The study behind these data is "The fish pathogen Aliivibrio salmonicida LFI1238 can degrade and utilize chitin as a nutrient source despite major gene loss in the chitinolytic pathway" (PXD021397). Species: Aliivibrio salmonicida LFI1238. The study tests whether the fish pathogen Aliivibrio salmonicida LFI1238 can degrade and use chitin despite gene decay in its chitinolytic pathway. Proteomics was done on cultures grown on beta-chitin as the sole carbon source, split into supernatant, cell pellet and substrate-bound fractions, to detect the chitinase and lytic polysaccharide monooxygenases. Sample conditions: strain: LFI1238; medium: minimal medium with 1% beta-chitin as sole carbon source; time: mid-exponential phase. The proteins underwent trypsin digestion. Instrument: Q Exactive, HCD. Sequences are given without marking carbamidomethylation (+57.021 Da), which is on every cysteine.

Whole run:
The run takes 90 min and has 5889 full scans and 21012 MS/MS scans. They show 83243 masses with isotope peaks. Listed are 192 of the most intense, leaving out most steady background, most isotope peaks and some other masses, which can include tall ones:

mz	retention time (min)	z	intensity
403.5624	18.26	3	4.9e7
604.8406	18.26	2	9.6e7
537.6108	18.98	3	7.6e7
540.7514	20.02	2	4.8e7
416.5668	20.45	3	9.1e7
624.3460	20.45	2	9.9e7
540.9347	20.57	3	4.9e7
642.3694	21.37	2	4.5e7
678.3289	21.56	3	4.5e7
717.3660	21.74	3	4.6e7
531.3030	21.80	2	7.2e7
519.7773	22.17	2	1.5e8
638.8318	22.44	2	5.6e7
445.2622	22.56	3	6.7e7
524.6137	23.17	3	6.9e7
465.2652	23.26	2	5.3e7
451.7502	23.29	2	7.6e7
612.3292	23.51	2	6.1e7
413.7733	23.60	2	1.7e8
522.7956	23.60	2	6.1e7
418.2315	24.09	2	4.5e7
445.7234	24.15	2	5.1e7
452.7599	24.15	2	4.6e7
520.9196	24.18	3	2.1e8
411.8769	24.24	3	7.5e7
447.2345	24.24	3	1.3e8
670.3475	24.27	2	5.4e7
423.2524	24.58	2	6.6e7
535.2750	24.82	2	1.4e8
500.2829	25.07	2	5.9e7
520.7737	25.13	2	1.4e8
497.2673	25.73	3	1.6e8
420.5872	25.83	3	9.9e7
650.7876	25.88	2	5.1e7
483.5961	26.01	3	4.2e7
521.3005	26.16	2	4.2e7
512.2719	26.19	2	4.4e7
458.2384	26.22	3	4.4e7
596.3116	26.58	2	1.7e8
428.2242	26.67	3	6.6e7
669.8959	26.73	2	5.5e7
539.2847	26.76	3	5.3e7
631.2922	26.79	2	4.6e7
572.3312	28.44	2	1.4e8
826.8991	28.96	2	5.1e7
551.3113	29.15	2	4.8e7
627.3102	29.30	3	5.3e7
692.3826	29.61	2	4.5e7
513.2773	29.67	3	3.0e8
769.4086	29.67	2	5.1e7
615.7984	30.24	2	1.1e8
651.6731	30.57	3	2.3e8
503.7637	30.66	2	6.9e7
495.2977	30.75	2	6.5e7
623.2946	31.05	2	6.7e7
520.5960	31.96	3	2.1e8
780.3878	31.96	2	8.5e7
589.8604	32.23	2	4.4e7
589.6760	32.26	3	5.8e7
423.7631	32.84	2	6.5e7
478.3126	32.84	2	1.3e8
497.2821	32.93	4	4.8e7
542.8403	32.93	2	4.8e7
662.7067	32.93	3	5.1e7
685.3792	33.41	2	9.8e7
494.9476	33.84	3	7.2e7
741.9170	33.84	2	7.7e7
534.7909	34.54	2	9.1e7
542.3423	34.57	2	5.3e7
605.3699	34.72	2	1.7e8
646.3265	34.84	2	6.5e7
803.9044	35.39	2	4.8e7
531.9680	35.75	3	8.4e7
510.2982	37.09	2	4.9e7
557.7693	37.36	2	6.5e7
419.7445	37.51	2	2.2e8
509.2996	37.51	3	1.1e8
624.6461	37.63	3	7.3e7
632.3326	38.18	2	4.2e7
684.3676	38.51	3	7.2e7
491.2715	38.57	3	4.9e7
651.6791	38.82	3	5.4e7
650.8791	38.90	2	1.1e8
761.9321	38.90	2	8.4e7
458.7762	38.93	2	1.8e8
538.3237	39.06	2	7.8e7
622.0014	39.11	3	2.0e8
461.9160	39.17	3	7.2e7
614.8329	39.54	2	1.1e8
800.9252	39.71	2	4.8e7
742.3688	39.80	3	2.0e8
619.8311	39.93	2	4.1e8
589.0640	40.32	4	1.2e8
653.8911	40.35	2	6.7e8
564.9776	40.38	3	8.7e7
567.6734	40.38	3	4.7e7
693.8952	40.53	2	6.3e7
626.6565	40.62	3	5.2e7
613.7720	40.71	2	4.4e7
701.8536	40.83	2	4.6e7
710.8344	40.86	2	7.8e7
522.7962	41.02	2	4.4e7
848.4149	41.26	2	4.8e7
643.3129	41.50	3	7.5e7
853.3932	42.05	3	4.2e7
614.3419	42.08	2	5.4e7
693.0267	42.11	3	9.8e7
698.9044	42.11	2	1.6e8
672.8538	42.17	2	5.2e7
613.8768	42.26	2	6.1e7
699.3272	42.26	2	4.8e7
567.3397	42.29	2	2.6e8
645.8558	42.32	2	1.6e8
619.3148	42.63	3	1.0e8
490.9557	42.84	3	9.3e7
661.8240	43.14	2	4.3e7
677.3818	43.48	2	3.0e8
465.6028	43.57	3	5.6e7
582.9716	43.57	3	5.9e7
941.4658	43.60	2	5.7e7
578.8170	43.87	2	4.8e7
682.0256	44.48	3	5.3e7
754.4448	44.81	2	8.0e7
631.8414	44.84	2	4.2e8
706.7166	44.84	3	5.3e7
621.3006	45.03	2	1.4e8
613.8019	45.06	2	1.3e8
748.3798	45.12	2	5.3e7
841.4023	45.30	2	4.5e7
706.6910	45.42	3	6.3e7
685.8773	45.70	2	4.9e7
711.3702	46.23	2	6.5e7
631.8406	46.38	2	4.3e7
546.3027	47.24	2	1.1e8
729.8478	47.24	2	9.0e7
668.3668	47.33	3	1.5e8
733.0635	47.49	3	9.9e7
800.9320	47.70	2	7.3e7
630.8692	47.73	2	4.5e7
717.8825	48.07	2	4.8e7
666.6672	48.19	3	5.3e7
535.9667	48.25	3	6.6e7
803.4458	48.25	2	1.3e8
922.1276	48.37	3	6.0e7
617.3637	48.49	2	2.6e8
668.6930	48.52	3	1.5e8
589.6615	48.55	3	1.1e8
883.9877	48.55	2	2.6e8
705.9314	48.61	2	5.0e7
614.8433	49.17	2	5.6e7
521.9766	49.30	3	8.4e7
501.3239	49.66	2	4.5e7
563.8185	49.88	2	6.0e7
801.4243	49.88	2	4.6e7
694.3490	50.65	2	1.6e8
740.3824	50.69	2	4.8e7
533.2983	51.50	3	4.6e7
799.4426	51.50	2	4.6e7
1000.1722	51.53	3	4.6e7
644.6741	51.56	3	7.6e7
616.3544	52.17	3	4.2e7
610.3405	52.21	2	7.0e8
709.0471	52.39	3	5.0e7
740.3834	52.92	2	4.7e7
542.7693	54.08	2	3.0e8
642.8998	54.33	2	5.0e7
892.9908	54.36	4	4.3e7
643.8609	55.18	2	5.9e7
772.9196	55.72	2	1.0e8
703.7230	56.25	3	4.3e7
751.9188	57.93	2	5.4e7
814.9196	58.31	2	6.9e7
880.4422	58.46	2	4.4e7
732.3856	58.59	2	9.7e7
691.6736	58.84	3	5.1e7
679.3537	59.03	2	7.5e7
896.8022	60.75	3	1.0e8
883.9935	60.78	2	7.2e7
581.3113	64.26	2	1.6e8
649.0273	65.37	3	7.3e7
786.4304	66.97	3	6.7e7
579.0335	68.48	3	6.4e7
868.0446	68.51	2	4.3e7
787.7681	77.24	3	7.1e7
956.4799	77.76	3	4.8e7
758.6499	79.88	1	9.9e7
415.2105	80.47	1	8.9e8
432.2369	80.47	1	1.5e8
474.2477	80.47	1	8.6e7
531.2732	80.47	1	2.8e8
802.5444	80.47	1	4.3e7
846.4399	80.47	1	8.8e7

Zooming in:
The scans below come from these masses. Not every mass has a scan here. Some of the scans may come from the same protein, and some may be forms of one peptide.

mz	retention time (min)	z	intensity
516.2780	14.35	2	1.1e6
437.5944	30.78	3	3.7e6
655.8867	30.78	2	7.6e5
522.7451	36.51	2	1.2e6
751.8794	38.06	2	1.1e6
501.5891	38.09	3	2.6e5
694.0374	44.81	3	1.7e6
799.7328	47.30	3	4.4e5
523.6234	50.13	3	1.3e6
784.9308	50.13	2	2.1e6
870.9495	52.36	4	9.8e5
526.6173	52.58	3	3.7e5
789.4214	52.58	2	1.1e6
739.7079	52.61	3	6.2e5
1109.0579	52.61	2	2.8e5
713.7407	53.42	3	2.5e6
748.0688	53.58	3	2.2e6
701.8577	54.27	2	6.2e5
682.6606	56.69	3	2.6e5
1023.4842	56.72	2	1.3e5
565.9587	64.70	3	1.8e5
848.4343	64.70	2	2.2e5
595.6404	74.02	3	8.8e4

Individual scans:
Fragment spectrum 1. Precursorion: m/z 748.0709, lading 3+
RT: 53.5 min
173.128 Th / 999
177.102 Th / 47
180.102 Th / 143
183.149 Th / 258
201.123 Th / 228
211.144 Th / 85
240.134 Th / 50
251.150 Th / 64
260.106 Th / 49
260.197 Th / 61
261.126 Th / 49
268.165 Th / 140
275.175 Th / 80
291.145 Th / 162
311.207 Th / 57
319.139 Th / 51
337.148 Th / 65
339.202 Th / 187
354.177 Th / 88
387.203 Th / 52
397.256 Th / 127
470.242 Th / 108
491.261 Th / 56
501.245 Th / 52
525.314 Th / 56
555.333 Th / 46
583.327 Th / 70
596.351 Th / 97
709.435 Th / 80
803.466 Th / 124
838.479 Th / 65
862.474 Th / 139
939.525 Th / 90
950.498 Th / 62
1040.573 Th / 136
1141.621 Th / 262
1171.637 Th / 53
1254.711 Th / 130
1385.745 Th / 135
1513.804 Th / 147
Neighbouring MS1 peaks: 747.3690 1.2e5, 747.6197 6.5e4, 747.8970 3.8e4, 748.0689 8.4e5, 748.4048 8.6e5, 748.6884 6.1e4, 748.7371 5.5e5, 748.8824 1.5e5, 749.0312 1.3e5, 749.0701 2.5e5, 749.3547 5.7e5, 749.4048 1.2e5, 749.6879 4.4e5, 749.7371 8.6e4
Ion assignments: y2 +LK = 260.197 | y3 +H = 397.256 | y4 +Q = 525.314 | y5 +A = 596.351 | y6 +L = 709.435 | y7 +E = 838.479 | y8 +T = 939.525 | y9 +T = 1040.573 | y10 +T = 1141.621 | y11 +L = 1254.711 | y12 +M = 1385.745 | y14 +GA = 1513.804 | y16^2 +PI = 862.474 | b2 +SL = 201.123 | b3-H2O = 240.134 | b5-H2O = 354.177 | b6-H2O = 501.245 | a2 = 173.128 | internal-PI-CO = 183.149 | internal-PI = 211.144 | internal-HL = 251.150 | internal-GAM = 260.106 | internal-PIG = 268.165 | internal-GGGF = 319.139 | internal-PIGA = 339.202 | internal-PIGAM = 470.242 | internal-PIGAML = 583.327
Possible sequences:
  SLGGGFPIGAMLTTTELAQHLK, probability 0.99

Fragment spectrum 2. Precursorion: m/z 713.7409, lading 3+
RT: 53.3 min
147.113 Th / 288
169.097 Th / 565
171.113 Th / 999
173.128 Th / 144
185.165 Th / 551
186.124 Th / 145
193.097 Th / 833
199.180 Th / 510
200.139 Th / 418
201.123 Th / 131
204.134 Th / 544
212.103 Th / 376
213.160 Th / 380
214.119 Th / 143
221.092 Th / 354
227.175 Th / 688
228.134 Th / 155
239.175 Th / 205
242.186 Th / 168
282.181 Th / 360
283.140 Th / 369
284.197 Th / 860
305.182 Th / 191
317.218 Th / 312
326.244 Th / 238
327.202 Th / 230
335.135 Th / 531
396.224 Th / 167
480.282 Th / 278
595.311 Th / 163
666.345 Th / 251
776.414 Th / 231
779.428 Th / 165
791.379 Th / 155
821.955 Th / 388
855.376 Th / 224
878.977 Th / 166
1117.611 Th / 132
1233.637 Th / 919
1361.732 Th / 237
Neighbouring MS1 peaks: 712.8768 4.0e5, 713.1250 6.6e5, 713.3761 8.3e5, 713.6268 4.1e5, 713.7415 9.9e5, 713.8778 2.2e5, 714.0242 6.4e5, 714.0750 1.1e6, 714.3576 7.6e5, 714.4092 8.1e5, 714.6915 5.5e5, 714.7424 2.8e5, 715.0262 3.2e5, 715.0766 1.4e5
Ion assignments: y1 +K = 147.113 | y2 +G = 204.134 | y3 +L = 317.218 | y4 +Y = 480.282 | y5 +D = 595.311 | y6 +A = 666.345 | y7 +L = 779.428 | y11 = 1233.637 | y12 +K = 1361.732 | y15^2 +PAI = 821.955 | y16^2 +N = 878.977 | b2 +AV = 171.113 | b3 +L = 284.197 | y2-H2O = 186.124 | internal-PAI = 282.181 | internal-NPA = 283.140 | internal-LVN = 327.202 | internal-NPAI = 396.224
Possible sequences:
  AVLVNPAIKPDELLADYLGK, probability 0.99
Likely interfering peptide: GYNIVSGSTENHLFLVDLIDKDITGK (4+), giving b2 = 221.092 | y3 = 305.182 | b3 = 335.135 | y7 = 776.414 | y10 = 1117.611

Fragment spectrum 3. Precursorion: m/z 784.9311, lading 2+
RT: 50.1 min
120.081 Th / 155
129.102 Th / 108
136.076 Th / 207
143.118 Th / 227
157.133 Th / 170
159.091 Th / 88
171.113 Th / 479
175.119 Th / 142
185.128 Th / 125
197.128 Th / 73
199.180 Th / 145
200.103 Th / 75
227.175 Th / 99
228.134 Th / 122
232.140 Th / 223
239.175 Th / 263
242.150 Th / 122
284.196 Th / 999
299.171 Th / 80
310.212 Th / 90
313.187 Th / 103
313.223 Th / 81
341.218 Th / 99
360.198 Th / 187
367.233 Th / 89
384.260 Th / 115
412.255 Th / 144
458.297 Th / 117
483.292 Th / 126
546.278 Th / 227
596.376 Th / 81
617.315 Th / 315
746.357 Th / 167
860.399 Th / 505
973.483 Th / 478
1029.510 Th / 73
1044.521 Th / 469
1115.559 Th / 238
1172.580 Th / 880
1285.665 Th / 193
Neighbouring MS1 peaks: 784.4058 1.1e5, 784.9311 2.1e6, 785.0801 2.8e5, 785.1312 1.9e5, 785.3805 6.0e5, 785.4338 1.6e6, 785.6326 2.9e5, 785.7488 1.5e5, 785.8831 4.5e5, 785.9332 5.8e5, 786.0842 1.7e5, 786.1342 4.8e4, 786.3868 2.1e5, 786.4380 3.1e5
Ion assignments: y1 +R = 175.119 | y2 +G = 232.140 | y3 +Q = 360.198 | y4 +W = 546.278 | y5 +A = 617.315 | y6 +E = 746.357 | y7 +N = 860.399 | y8 +L = 973.483 | y9 +A = 1044.521 | y10 +A = 1115.559 | y11 +G = 1172.580 | y12 +L = 1285.665 | b2 +GL = 171.113 | b3 +L = 284.196 | b7 = 596.376 | a2 = 143.118 | internal-AL-CO = 157.133 | internal-AL = 185.128 | internal-LL-CO = 199.180 | internal-GAA = 200.103 | internal-LL = 227.175 | internal-LN = 228.134 | internal-LGA = 242.150 | internal-ALN = 299.171 | internal-LGAA = 313.187 | imm W = 159.091
Possible sequences:
  GLLLGAALNEAWQGR, probability 0.99

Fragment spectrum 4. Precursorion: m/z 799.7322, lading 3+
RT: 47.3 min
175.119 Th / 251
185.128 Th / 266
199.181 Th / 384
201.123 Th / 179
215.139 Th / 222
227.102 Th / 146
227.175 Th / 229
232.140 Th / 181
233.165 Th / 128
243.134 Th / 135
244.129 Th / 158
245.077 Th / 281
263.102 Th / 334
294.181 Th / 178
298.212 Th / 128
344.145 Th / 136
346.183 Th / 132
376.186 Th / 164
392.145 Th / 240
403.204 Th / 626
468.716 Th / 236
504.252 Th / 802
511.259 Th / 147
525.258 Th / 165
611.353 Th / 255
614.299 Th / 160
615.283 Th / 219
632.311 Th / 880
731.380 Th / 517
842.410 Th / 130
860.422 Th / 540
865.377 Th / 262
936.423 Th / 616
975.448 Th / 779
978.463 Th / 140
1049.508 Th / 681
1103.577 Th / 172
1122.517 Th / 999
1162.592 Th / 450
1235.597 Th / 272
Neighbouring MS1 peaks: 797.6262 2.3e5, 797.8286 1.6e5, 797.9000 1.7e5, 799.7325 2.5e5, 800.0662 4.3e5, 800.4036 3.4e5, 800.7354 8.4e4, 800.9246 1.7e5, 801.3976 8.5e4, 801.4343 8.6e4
Ion assignments: y1 +R = 175.119 | y2 +G = 232.140 | y3 +N = 346.183 | y4 +G = 403.204 | y5 +T = 504.252 | y6 +Q = 632.311 | y7 +V = 731.380 | y8 +E = 860.422 | y9 +D = 975.448 | y10 +F = 1122.517 | y11 +I = 1235.597 | b2 +AL = 185.128 | b8 = 936.423 | b8^2 = 468.716 | b9 +L = 1049.508 | b9^2 = 525.258 | b10 +L = 1162.592 | y6-H2O = 614.299 | y6-NH3 = 615.283 | y8-H2O = 842.410 | internal-LL-CO = 199.181 | internal-LL = 227.175 | internal-DK = 244.129 | internal-DE = 245.077 | internal-FD = 263.102 | internal-ALL = 298.212 | internal-DEV = 344.145 | internal-IFD = 376.186 | internal-FDE = 392.145
Possible sequences:
  ALCDKYNALLIFDEVQTGNGR, probability 0.99

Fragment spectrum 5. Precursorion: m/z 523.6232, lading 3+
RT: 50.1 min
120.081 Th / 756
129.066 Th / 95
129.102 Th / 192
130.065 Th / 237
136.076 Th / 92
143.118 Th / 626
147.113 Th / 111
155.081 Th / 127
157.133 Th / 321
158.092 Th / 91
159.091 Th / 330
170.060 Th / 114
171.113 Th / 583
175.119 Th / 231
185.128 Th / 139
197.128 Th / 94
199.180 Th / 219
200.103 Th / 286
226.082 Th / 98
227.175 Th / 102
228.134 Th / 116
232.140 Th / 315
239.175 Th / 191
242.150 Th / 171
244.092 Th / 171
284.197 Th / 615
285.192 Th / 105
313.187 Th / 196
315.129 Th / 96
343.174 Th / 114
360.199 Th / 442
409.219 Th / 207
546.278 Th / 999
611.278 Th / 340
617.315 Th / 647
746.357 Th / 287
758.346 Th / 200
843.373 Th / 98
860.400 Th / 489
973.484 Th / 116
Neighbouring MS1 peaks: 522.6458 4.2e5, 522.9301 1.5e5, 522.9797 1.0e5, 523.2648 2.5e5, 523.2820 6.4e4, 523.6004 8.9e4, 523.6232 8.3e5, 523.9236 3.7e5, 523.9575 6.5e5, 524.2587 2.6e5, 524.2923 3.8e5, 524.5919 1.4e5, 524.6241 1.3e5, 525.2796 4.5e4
Same neutral mass as scan 3, at another charge and at about the same time. Shared peaks include scan 3's y1, y2, y3, y4, y5, y6, y7 and y8.
Ion assignments: y1 +R = 175.119 | y2 +G = 232.140 | y3 +Q = 360.199 | y4 +W = 546.278 | y5 +A = 617.315 | y6 +E = 746.357 | y7 +N = 860.400 | y8 +L = 973.484 | b2 +GL = 171.113 | b3 +L = 284.197 | y1-NH3 = 158.092 | y3-NH3 = 343.174 | y7-NH3 = 843.373 | a2 = 143.118 | internal-GA = 129.066 | internal-AL-CO = 157.133 | internal-AL = 185.128 | internal-LL-CO = 199.180 | internal-GAA = 200.103 | internal-NE-H2O = 226.082 | internal-LL = 227.175 | internal-LN = 228.134 | internal-LGA = 242.150 | internal-NE = 244.092 | internal-LGAA = 313.187 | internal-NEA = 315.129 | imm W = 159.091
Possible sequences:
  GLLLGAALNEAWQGR, probability 0.99

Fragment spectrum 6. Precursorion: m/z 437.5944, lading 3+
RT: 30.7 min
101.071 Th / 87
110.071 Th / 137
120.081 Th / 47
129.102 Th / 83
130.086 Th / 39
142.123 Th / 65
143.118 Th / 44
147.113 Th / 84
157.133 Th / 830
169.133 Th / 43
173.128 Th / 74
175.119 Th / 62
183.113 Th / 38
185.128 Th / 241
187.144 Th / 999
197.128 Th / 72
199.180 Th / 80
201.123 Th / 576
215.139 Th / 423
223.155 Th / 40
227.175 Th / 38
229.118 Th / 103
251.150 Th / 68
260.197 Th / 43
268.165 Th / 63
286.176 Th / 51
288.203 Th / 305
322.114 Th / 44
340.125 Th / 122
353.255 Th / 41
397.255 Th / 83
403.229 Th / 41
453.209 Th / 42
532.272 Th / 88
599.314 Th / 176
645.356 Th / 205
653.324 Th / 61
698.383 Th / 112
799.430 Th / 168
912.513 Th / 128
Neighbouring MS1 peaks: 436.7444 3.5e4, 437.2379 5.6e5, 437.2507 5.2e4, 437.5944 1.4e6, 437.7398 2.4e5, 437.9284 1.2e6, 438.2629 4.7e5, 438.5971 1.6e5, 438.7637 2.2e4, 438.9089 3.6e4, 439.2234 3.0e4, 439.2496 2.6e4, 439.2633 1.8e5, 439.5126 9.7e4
Ion assignments: y1 +K = 147.113 | y2 +I = 260.197 | y3 +H = 397.255 | y5 +SD = 599.314 | y6 +V = 698.383 | y7 +T = 799.430 | y8 +L = 912.513 | b2 +AL = 185.128 | b3 +T = 286.176 | y1-H2O = 129.102 | y1-NH3 = 130.086 | b3-H2O = 268.165 | a2 = 157.133 | internal-SDH-H2O = 322.114 | internal-SDH = 340.125 | internal-SDHI = 453.209 | imm H = 110.071
Possible sequences:
  ALTILTVSDHIK, probability 0.99

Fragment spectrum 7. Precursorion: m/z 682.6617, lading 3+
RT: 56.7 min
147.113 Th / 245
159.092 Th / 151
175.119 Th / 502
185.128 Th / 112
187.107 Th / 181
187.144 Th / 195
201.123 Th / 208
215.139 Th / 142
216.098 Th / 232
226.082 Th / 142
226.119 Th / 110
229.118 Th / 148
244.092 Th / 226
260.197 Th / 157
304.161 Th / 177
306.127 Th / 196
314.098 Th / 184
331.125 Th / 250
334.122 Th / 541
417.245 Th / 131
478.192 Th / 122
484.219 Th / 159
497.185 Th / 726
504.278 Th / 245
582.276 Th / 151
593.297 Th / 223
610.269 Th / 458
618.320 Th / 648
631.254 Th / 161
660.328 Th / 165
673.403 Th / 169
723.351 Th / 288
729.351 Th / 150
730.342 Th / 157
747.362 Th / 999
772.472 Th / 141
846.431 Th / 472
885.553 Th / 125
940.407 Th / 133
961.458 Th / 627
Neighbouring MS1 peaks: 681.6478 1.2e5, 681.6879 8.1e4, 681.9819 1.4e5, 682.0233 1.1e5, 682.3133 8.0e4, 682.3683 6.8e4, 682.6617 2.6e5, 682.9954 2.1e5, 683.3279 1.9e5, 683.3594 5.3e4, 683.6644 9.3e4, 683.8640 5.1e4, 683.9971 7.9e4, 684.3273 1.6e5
Ion assignments: y1 +R = 175.119 | y2 +E = 304.161 | y3 +L = 417.245 | y4 +S = 504.278 | y5 +N = 618.320 | y6 +E = 747.362 | y7 +V = 846.431 | y8 +D = 961.458 | b2 +M[+15.9949]W = 334.122 | b3 +Y = 497.185 | b4 +I = 610.269 | b5 +I = 723.351 | y6-H2O = 729.351 | y6-NH3 = 730.342 | a2 = 306.127 | a4 = 582.276 | internal-SL = 201.123 | internal-SQ = 216.098 | internal-VE = 229.118 | internal-QD = 244.092 | internal-SQD = 331.125 | internal-FSQD = 478.192 | imm W = 159.092
Possible sequences:
  M[+15.9949]WYIIFSQDVENSLER, probability 0.99

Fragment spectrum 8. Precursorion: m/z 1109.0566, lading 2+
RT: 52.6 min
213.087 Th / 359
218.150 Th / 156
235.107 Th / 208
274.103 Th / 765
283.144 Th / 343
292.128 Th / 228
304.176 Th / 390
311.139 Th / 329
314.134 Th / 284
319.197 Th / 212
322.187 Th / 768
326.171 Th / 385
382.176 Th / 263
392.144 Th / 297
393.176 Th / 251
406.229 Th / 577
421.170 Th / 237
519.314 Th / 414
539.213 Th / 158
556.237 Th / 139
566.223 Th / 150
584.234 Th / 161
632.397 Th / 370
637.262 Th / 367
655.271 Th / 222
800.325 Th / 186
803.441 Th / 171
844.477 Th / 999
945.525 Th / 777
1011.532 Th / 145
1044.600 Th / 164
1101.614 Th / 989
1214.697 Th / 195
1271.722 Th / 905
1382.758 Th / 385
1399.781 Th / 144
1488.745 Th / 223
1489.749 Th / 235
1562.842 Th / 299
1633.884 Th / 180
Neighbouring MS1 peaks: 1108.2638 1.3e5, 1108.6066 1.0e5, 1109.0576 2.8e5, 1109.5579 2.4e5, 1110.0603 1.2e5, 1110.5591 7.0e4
Ion assignments: y2 +AK = 218.150 | y3 +T = 319.197 | y4 +S = 406.229 | y5 +L = 519.314 | y6 +I = 632.397 | y8 +PD = 844.477 | y9 +T = 945.525 | y10 +V = 1044.600 | y11 +G = 1101.614 | y12 +L = 1214.697 | y13 +G = 1271.722 | y14 +Q = 1399.781 | y15 +Y = 1562.842 | y16 +A = 1633.884 | b3 +TGD = 274.103 | b4 +F = 421.170 | b5 +Y = 584.234 | b6 +A = 655.271 | y14-NH3 = 1382.758 | b5-H2O = 566.223 | b6-H2O = 637.262 | b7-H2O = 800.325 | a4 = 393.176 | a5 = 556.237 | internal-PD = 213.087 | internal-YA = 235.107 | internal-FY-CO = 283.144 | internal-YQ = 292.128 | internal-FY = 311.139 | internal-TPD = 314.134 | internal-PDI = 326.171 | internal-FYA = 382.176
Possible sequences:
  TGDFYAYQGLGVTPDILSTAK, probability 0.99

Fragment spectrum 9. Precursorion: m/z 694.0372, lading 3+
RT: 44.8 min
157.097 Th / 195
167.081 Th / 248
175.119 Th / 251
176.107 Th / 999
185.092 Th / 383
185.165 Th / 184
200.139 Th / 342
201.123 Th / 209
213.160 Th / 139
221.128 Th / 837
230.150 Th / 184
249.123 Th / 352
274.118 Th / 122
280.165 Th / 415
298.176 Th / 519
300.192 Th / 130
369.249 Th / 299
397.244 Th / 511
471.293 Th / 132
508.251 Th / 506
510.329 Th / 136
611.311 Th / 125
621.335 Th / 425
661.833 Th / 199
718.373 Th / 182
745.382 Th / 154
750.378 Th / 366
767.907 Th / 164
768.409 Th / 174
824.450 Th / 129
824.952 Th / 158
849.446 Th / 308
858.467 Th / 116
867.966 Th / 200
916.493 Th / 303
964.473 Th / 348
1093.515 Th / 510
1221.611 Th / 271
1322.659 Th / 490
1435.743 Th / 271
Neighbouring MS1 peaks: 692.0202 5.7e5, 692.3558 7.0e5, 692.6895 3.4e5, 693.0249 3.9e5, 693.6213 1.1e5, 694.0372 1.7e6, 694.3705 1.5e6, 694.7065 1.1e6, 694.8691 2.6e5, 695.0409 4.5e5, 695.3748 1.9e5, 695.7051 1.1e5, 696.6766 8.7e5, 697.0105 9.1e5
Ion assignments: y1 +R = 175.119 | y4 +GFE = 508.251 | y5 +L = 621.335 | y6 +E = 750.378 | y7 +V = 849.446 | y8 +D = 964.473 | y9 +E = 1093.515 | y10 +K = 1221.611 | y10^2 = 611.311 | y11 +T = 1322.659 | y11^2 = 661.833 | y12 +I = 1435.743 | y12^2 = 718.373 | y13^2 +V = 767.907 | y14^2 +L = 824.450 | y15^2 +S = 867.966 | y16^2 +P = 916.493 | b2 +FT = 249.123 | a2 = 221.128 | internal-PS-CO = 157.097 | internal-PS-H2O = 167.081 | internal-PS = 185.092 | internal-LV-CO = 185.165 | internal-SL = 201.123 | internal-LV = 213.160 | internal-TK = 230.150 | internal-PSL-H2O = 280.165 | internal-PSL = 298.176 | internal-SLV = 300.192 | internal-PSLV = 397.244 | internal-PSLVI = 510.329 | y13^2 13C = 768.409 | y14^2 13C = 824.952
Possible sequences:
  FTPSLVITKEDVELGFER, probability 0.99

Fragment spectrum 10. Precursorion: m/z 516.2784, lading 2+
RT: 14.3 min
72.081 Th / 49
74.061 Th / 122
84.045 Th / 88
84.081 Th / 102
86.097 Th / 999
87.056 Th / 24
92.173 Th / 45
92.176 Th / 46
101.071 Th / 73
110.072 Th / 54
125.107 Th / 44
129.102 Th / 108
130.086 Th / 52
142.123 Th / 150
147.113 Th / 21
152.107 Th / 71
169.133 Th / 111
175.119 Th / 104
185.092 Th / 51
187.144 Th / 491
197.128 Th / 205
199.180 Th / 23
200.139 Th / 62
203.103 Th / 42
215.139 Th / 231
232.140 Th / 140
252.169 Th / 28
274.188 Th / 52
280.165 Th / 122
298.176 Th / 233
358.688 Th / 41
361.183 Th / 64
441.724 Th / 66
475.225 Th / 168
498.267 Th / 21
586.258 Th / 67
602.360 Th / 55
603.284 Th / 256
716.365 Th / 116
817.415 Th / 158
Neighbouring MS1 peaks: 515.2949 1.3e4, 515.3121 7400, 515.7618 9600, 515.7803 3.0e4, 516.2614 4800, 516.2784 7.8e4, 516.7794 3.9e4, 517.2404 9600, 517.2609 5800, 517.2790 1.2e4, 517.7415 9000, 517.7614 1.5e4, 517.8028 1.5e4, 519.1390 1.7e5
Ion assignments: y1 +R = 175.119 | y2 +G = 232.140 | y3 +E = 361.183 | y4 +N = 475.225 | y5 +Q = 603.284 | y6 +L = 716.365 | y6^2 = 358.688 | y7 +T = 817.415 | b2 +LT = 215.139 | y5-NH3 = 586.258 | b2-H2O = 197.128 | b3-H2O = 298.176 | a2 = 187.144 | internal-TT-H2O = 185.092 | internal-TT = 203.103 | imm T = 74.061 | imm E-H2O = 84.045 | imm L/I = 86.097 | imm N = 87.056 | imm Q = 101.071
Possible sequences:
  LTTLQNEGR, probability 0.99

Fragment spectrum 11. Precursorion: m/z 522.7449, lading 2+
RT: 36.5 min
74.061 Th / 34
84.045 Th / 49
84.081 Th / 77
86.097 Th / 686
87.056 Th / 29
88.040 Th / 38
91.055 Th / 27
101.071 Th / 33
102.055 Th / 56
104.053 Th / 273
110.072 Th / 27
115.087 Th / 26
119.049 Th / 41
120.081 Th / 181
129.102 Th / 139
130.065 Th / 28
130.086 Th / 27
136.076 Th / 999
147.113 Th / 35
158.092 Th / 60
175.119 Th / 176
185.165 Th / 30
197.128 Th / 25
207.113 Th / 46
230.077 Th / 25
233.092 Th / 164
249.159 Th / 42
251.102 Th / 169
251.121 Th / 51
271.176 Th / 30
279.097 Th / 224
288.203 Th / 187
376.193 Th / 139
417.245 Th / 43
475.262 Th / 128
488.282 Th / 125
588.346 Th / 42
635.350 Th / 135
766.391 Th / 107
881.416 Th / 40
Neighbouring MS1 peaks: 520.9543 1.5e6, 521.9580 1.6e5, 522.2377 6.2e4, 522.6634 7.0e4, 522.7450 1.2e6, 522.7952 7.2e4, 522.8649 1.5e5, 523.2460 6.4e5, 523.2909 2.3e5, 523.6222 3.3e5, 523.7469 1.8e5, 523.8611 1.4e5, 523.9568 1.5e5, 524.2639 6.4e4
Ion assignments: y1 +R = 175.119 | y2 +I = 288.203 | y3 +E = 417.245 | y4 +A = 488.282 | y5 +F = 635.350 | y6 +M = 766.391 | y7 +D = 881.416 | b2 +YD = 279.097 | y1-NH3 = 158.092 | y2-NH3 = 271.176 | a2 = 251.102 | imm E-H2O = 84.045 | imm L/I = 86.097 | imm D = 88.040 | imm E = 102.055 | imm M = 104.053 | imm F = 120.081 | imm Y = 136.076
Possible sequences:
  YDMFAEIR, probability 0.99

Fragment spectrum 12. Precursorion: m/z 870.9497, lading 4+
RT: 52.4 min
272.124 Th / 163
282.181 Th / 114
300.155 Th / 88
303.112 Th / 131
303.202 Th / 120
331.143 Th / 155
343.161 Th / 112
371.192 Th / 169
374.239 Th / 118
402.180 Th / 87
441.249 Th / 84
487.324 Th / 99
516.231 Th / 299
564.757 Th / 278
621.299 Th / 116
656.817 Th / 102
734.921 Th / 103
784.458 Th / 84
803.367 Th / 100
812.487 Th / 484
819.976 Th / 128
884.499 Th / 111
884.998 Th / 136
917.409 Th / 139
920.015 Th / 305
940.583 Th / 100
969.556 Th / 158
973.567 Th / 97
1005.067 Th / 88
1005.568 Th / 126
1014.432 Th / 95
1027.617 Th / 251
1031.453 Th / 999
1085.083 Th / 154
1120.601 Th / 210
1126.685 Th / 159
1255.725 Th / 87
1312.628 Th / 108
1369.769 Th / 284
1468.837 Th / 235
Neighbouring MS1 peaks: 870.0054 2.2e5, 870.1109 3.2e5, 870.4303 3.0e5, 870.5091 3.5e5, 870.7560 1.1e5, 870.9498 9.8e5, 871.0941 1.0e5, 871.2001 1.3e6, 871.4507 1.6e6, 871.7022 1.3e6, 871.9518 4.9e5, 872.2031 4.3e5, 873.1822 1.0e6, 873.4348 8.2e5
Ion assignments: y3 +GVK = 303.202 | y4 +A = 374.239 | y5 +L = 487.324 | y8 +PEV = 812.487 | y9 +K = 940.583 | y10 +S = 1027.617 | y11 +V = 1126.685 | y12 +E = 1255.725 | y13 +N = 1369.769 | y14 +V = 1468.837 | y14^2 = 734.921 | y15^2 +V = 784.458 | y16^2 +A = 819.976 | y17^2 +E = 884.499 | y18^2 +A = 920.015 | y19^2 +V = 969.556 | y20^2 +A = 1005.067 | y21^2 +C = 1085.083 | y22^2 +A = 1120.601 | b8 = 803.367 | b10 +GG = 917.409 | b11 +N = 1031.453 | b11^2 = 516.231 | b12^2 +P = 564.757 | b13^2 +L = 621.299 | b14 +A = 1312.628 | b14^2 = 656.817 | b11-NH3 = 1014.432 | internal-AEA = 272.124 | internal-PLA = 282.181 | internal-VAE = 300.155 | internal-ACA = 303.112 | internal-CAV = 331.143 | internal-VNE = 343.161 | internal-AVAE = 371.192 | internal-ACAV = 402.180 | y17^2 13C = 884.998 | y20^2 13C = 1005.568
Possible sequences:
  VGTHGSTYGGNPLACAVAEAVVNEVSKPEVLAGVK, probability 0.99

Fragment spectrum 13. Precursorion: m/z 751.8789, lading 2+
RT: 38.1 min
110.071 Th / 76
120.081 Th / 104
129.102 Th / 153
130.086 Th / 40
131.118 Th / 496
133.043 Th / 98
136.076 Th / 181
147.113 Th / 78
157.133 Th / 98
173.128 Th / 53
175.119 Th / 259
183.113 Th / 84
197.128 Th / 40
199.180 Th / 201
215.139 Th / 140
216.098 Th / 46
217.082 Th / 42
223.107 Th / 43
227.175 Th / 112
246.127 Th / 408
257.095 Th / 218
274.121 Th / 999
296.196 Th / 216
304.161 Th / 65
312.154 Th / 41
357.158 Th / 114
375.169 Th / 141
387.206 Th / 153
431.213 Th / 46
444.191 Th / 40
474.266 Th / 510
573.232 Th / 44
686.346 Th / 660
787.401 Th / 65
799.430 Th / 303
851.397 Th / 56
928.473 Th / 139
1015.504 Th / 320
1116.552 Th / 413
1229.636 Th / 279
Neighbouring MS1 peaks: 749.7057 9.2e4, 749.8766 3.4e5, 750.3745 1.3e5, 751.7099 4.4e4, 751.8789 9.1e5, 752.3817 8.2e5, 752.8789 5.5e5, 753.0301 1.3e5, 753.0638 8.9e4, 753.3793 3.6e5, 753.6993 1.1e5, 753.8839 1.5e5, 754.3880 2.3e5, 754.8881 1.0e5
Ion assignments: y1 +R = 175.119 | y2 +E = 304.161 | y4 +GI = 474.266 | y6 +PD = 686.346 | y7 +L = 799.430 | y8 +E = 928.473 | y9 +S = 1015.504 | y10 +T = 1116.552 | y11 +L = 1229.636 | b2 +IC = 274.121 | b3 +L = 387.206 | a2 = 246.127 | internal-LT-H2O = 197.128 | internal-LT = 215.139 | internal-SE = 217.082 | internal-CLT-H2O = 357.158 | internal-CLT = 375.169 | internal-LTSE = 431.213 | imm C(cam) = 133.043
Possible sequences:
  ICLTSELPDGIER, probability 0.99

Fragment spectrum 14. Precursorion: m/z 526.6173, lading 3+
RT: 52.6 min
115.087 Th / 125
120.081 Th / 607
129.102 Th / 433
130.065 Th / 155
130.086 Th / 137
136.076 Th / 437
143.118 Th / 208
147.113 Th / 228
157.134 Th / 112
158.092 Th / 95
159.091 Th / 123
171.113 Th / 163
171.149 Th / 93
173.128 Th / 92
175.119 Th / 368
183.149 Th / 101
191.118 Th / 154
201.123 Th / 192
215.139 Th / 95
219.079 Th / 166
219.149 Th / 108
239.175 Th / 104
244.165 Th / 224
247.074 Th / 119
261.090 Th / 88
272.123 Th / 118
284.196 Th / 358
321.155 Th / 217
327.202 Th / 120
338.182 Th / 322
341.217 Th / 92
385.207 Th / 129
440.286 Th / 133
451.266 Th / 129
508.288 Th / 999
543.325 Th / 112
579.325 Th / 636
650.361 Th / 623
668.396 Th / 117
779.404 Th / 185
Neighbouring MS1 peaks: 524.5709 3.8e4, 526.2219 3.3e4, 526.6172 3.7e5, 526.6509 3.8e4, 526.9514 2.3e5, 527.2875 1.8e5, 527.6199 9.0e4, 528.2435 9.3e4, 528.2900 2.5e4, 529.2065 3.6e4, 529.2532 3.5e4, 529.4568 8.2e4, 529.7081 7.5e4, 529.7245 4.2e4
Ion assignments: y1 +R = 175.119 | y2 +Y = 338.182 | y3 +I = 451.266 | y4 +G = 508.288 | y5 +A = 579.325 | y6 +A = 650.361 | y7 +E = 779.404 | b2 +LG = 171.113 | b3 +I = 284.196 | b7 = 668.396 | y1-NH3 = 158.092 | y2-NH3 = 321.155 | a2 = 143.118 | internal-DM-CO = 219.079 | internal-DM = 247.074 | internal-ME = 261.090 | internal-GVD = 272.123 | internal-GILG = 341.217 | internal-LGVD = 385.207 | imm Y = 136.076
Possible sequences:
  LGILGVDMEAAGIYR, probability 0.99

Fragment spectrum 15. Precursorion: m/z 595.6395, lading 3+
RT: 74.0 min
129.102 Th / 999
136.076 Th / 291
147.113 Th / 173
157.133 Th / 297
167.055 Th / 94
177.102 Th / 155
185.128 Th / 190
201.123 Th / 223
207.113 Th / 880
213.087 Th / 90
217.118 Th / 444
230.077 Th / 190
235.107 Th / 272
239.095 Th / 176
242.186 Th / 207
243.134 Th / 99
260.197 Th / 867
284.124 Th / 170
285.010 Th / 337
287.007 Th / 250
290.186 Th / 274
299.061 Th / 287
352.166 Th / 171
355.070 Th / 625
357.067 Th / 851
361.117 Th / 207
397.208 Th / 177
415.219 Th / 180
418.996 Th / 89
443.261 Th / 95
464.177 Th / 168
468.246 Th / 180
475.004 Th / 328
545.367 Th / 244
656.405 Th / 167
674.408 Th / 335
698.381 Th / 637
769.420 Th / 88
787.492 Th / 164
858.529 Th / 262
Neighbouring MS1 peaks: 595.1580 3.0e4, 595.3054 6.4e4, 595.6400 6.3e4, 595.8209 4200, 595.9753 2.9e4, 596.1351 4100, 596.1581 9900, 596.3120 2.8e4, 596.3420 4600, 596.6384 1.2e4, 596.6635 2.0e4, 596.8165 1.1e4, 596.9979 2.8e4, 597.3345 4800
Ion assignments: y2 +KL = 260.197 | y5 +TAI = 545.367 | y6 +E = 674.408 | y7 +L = 787.492 | y8 +A = 858.529 | b2 +SF = 235.107 | b4 +ND = 464.177 | y2-H2O = 242.186 | a2 = 207.113 | internal-NDM = 361.117 | internal-ALET = 415.219
Possible sequences:
  SFNDMMTVALETAIKL at M+1, probability 0.90

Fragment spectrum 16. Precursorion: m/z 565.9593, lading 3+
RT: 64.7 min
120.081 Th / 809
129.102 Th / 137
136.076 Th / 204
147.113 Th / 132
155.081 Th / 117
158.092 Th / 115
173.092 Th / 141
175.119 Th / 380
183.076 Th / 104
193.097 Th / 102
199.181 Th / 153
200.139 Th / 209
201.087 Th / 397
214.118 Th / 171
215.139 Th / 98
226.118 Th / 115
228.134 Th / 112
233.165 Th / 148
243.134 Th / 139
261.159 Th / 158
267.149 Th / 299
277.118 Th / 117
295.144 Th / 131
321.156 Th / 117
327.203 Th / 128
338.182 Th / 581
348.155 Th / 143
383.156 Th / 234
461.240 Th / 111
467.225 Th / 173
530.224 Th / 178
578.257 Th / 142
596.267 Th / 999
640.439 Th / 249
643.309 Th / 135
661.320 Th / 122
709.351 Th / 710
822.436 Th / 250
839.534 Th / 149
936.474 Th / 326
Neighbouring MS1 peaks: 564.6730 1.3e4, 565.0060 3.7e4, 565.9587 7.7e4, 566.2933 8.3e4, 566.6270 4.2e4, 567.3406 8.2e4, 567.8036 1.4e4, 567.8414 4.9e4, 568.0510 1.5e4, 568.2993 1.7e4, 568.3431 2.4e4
Ion assignments: y1 +R = 175.119 | y2 +Y = 338.182 | y3 +E = 467.225 | y4 +E = 596.267 | y5 +I = 709.351 | y6 +L = 822.436 | y7 +N = 936.474 | b2 +EA = 201.087 | b6 = 661.320 | y1-NH3 = 158.092 | y2-NH3 = 321.156 | y4-H2O = 578.257 | b2-H2O = 183.076 | b4-H2O = 383.156 | b5-H2O = 530.224 | b6-H2O = 643.309 | a2 = 173.092 | internal-NL-CO = 200.139 | internal-VN = 214.118 | internal-IE-CO = 215.139 | internal-NL = 228.134 | internal-FL-CO = 233.165 | internal-IE = 243.134 | internal-FL = 261.159 | internal-EF = 277.118 | internal-LVN = 327.203 | internal-AEF = 348.155 | internal-AEFL = 461.240 | imm F = 120.081 | imm Y = 136.076
Possible sequences:
  EAAEFLVNLIEEYR, probability 0.99

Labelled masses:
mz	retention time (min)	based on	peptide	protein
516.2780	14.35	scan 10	LTTLQNEGR	YCII-related domain-containing protein (B6EJ99)
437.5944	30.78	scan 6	ALTILTVSDHIK	deoD
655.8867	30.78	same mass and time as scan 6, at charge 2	ALTILTVSDHIK	deoD
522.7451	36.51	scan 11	YDMFAEIR	aruC
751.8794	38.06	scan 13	ICLTSELPDGIER	nagA
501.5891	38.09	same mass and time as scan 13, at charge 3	ICLTSELPDGIER	nagA
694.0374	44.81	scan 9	FTPSLVITKEDVELGFER	aruC
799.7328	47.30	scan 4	ALCDKYNALLIFDEVQTGNGR	aruC
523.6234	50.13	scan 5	GLLLGAALNEAWQGR	aruC
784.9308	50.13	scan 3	GLLLGAALNEAWQGR	aruC
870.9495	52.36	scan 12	VGTHGSTYGGNPLACAVAEAVVNEVSKPEVLAGVK	aruC
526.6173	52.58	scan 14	LGILGVDMEAAGIYR	deoD
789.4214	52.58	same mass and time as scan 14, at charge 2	LGILGVDMEAAGIYR	deoD
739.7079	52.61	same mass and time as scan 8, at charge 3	TGDFYAYQGLGVTPDILSTAK	aruC
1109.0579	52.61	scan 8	TGDFYAYQGLGVTPDILSTAK	aruC
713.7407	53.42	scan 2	AVLVNPAIKPDELLADYLGK	Esterase YqiA (B6ELZ2)
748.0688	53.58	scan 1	SLGGGFPIGAMLTTTELAQHLK	aruC
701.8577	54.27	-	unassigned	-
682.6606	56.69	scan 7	M[+15.9949]WYIIFSQDVENSLER	YCII-related domain-containing protein (B6EJ99)
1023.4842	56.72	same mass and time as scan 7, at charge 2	M[+15.9949]WYIIFSQDVENSLER	YCII-related domain-containing protein (B6EJ99)
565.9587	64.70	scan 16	EAAEFLVNLIEEYR	Esterase YqiA (B6ELZ2)
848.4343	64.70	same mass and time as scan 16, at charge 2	EAAEFLVNLIEEYR	Esterase YqiA (B6ELZ2)
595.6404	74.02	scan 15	SFNDMMTVALETAIKL at M+1	deoD

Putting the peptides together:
- Scans 1, 3, 4, 5, 8, 9, 11 and 12: 7 peptides of Acetylornithine aminotransferase (aruC, B6EML3). These scans cover residues 213-311, 328-335, 338-352 and 377-394 of its 404 residues.
- Scans 2 and 16: 2 peptides of Esterase YqiA (VSAL_I2671, B6ELZ2). These scans cover residues 49-62 and 90-109 of its 194 residues.
- Scans 6, 14 and 15: 3 peptides of Purine nucleoside phosphorylase DeoD-type (deoD, B6ER81). These scans cover residues 174-188, 197-208 and 221-236 of its 236 residues.
- Scans 7 and 10: 2 peptides of YCII-related domain-containing protein (VSAL_I1145, B6EJ99). These scans cover residues 1-16 and 28-36 of its 100 residues.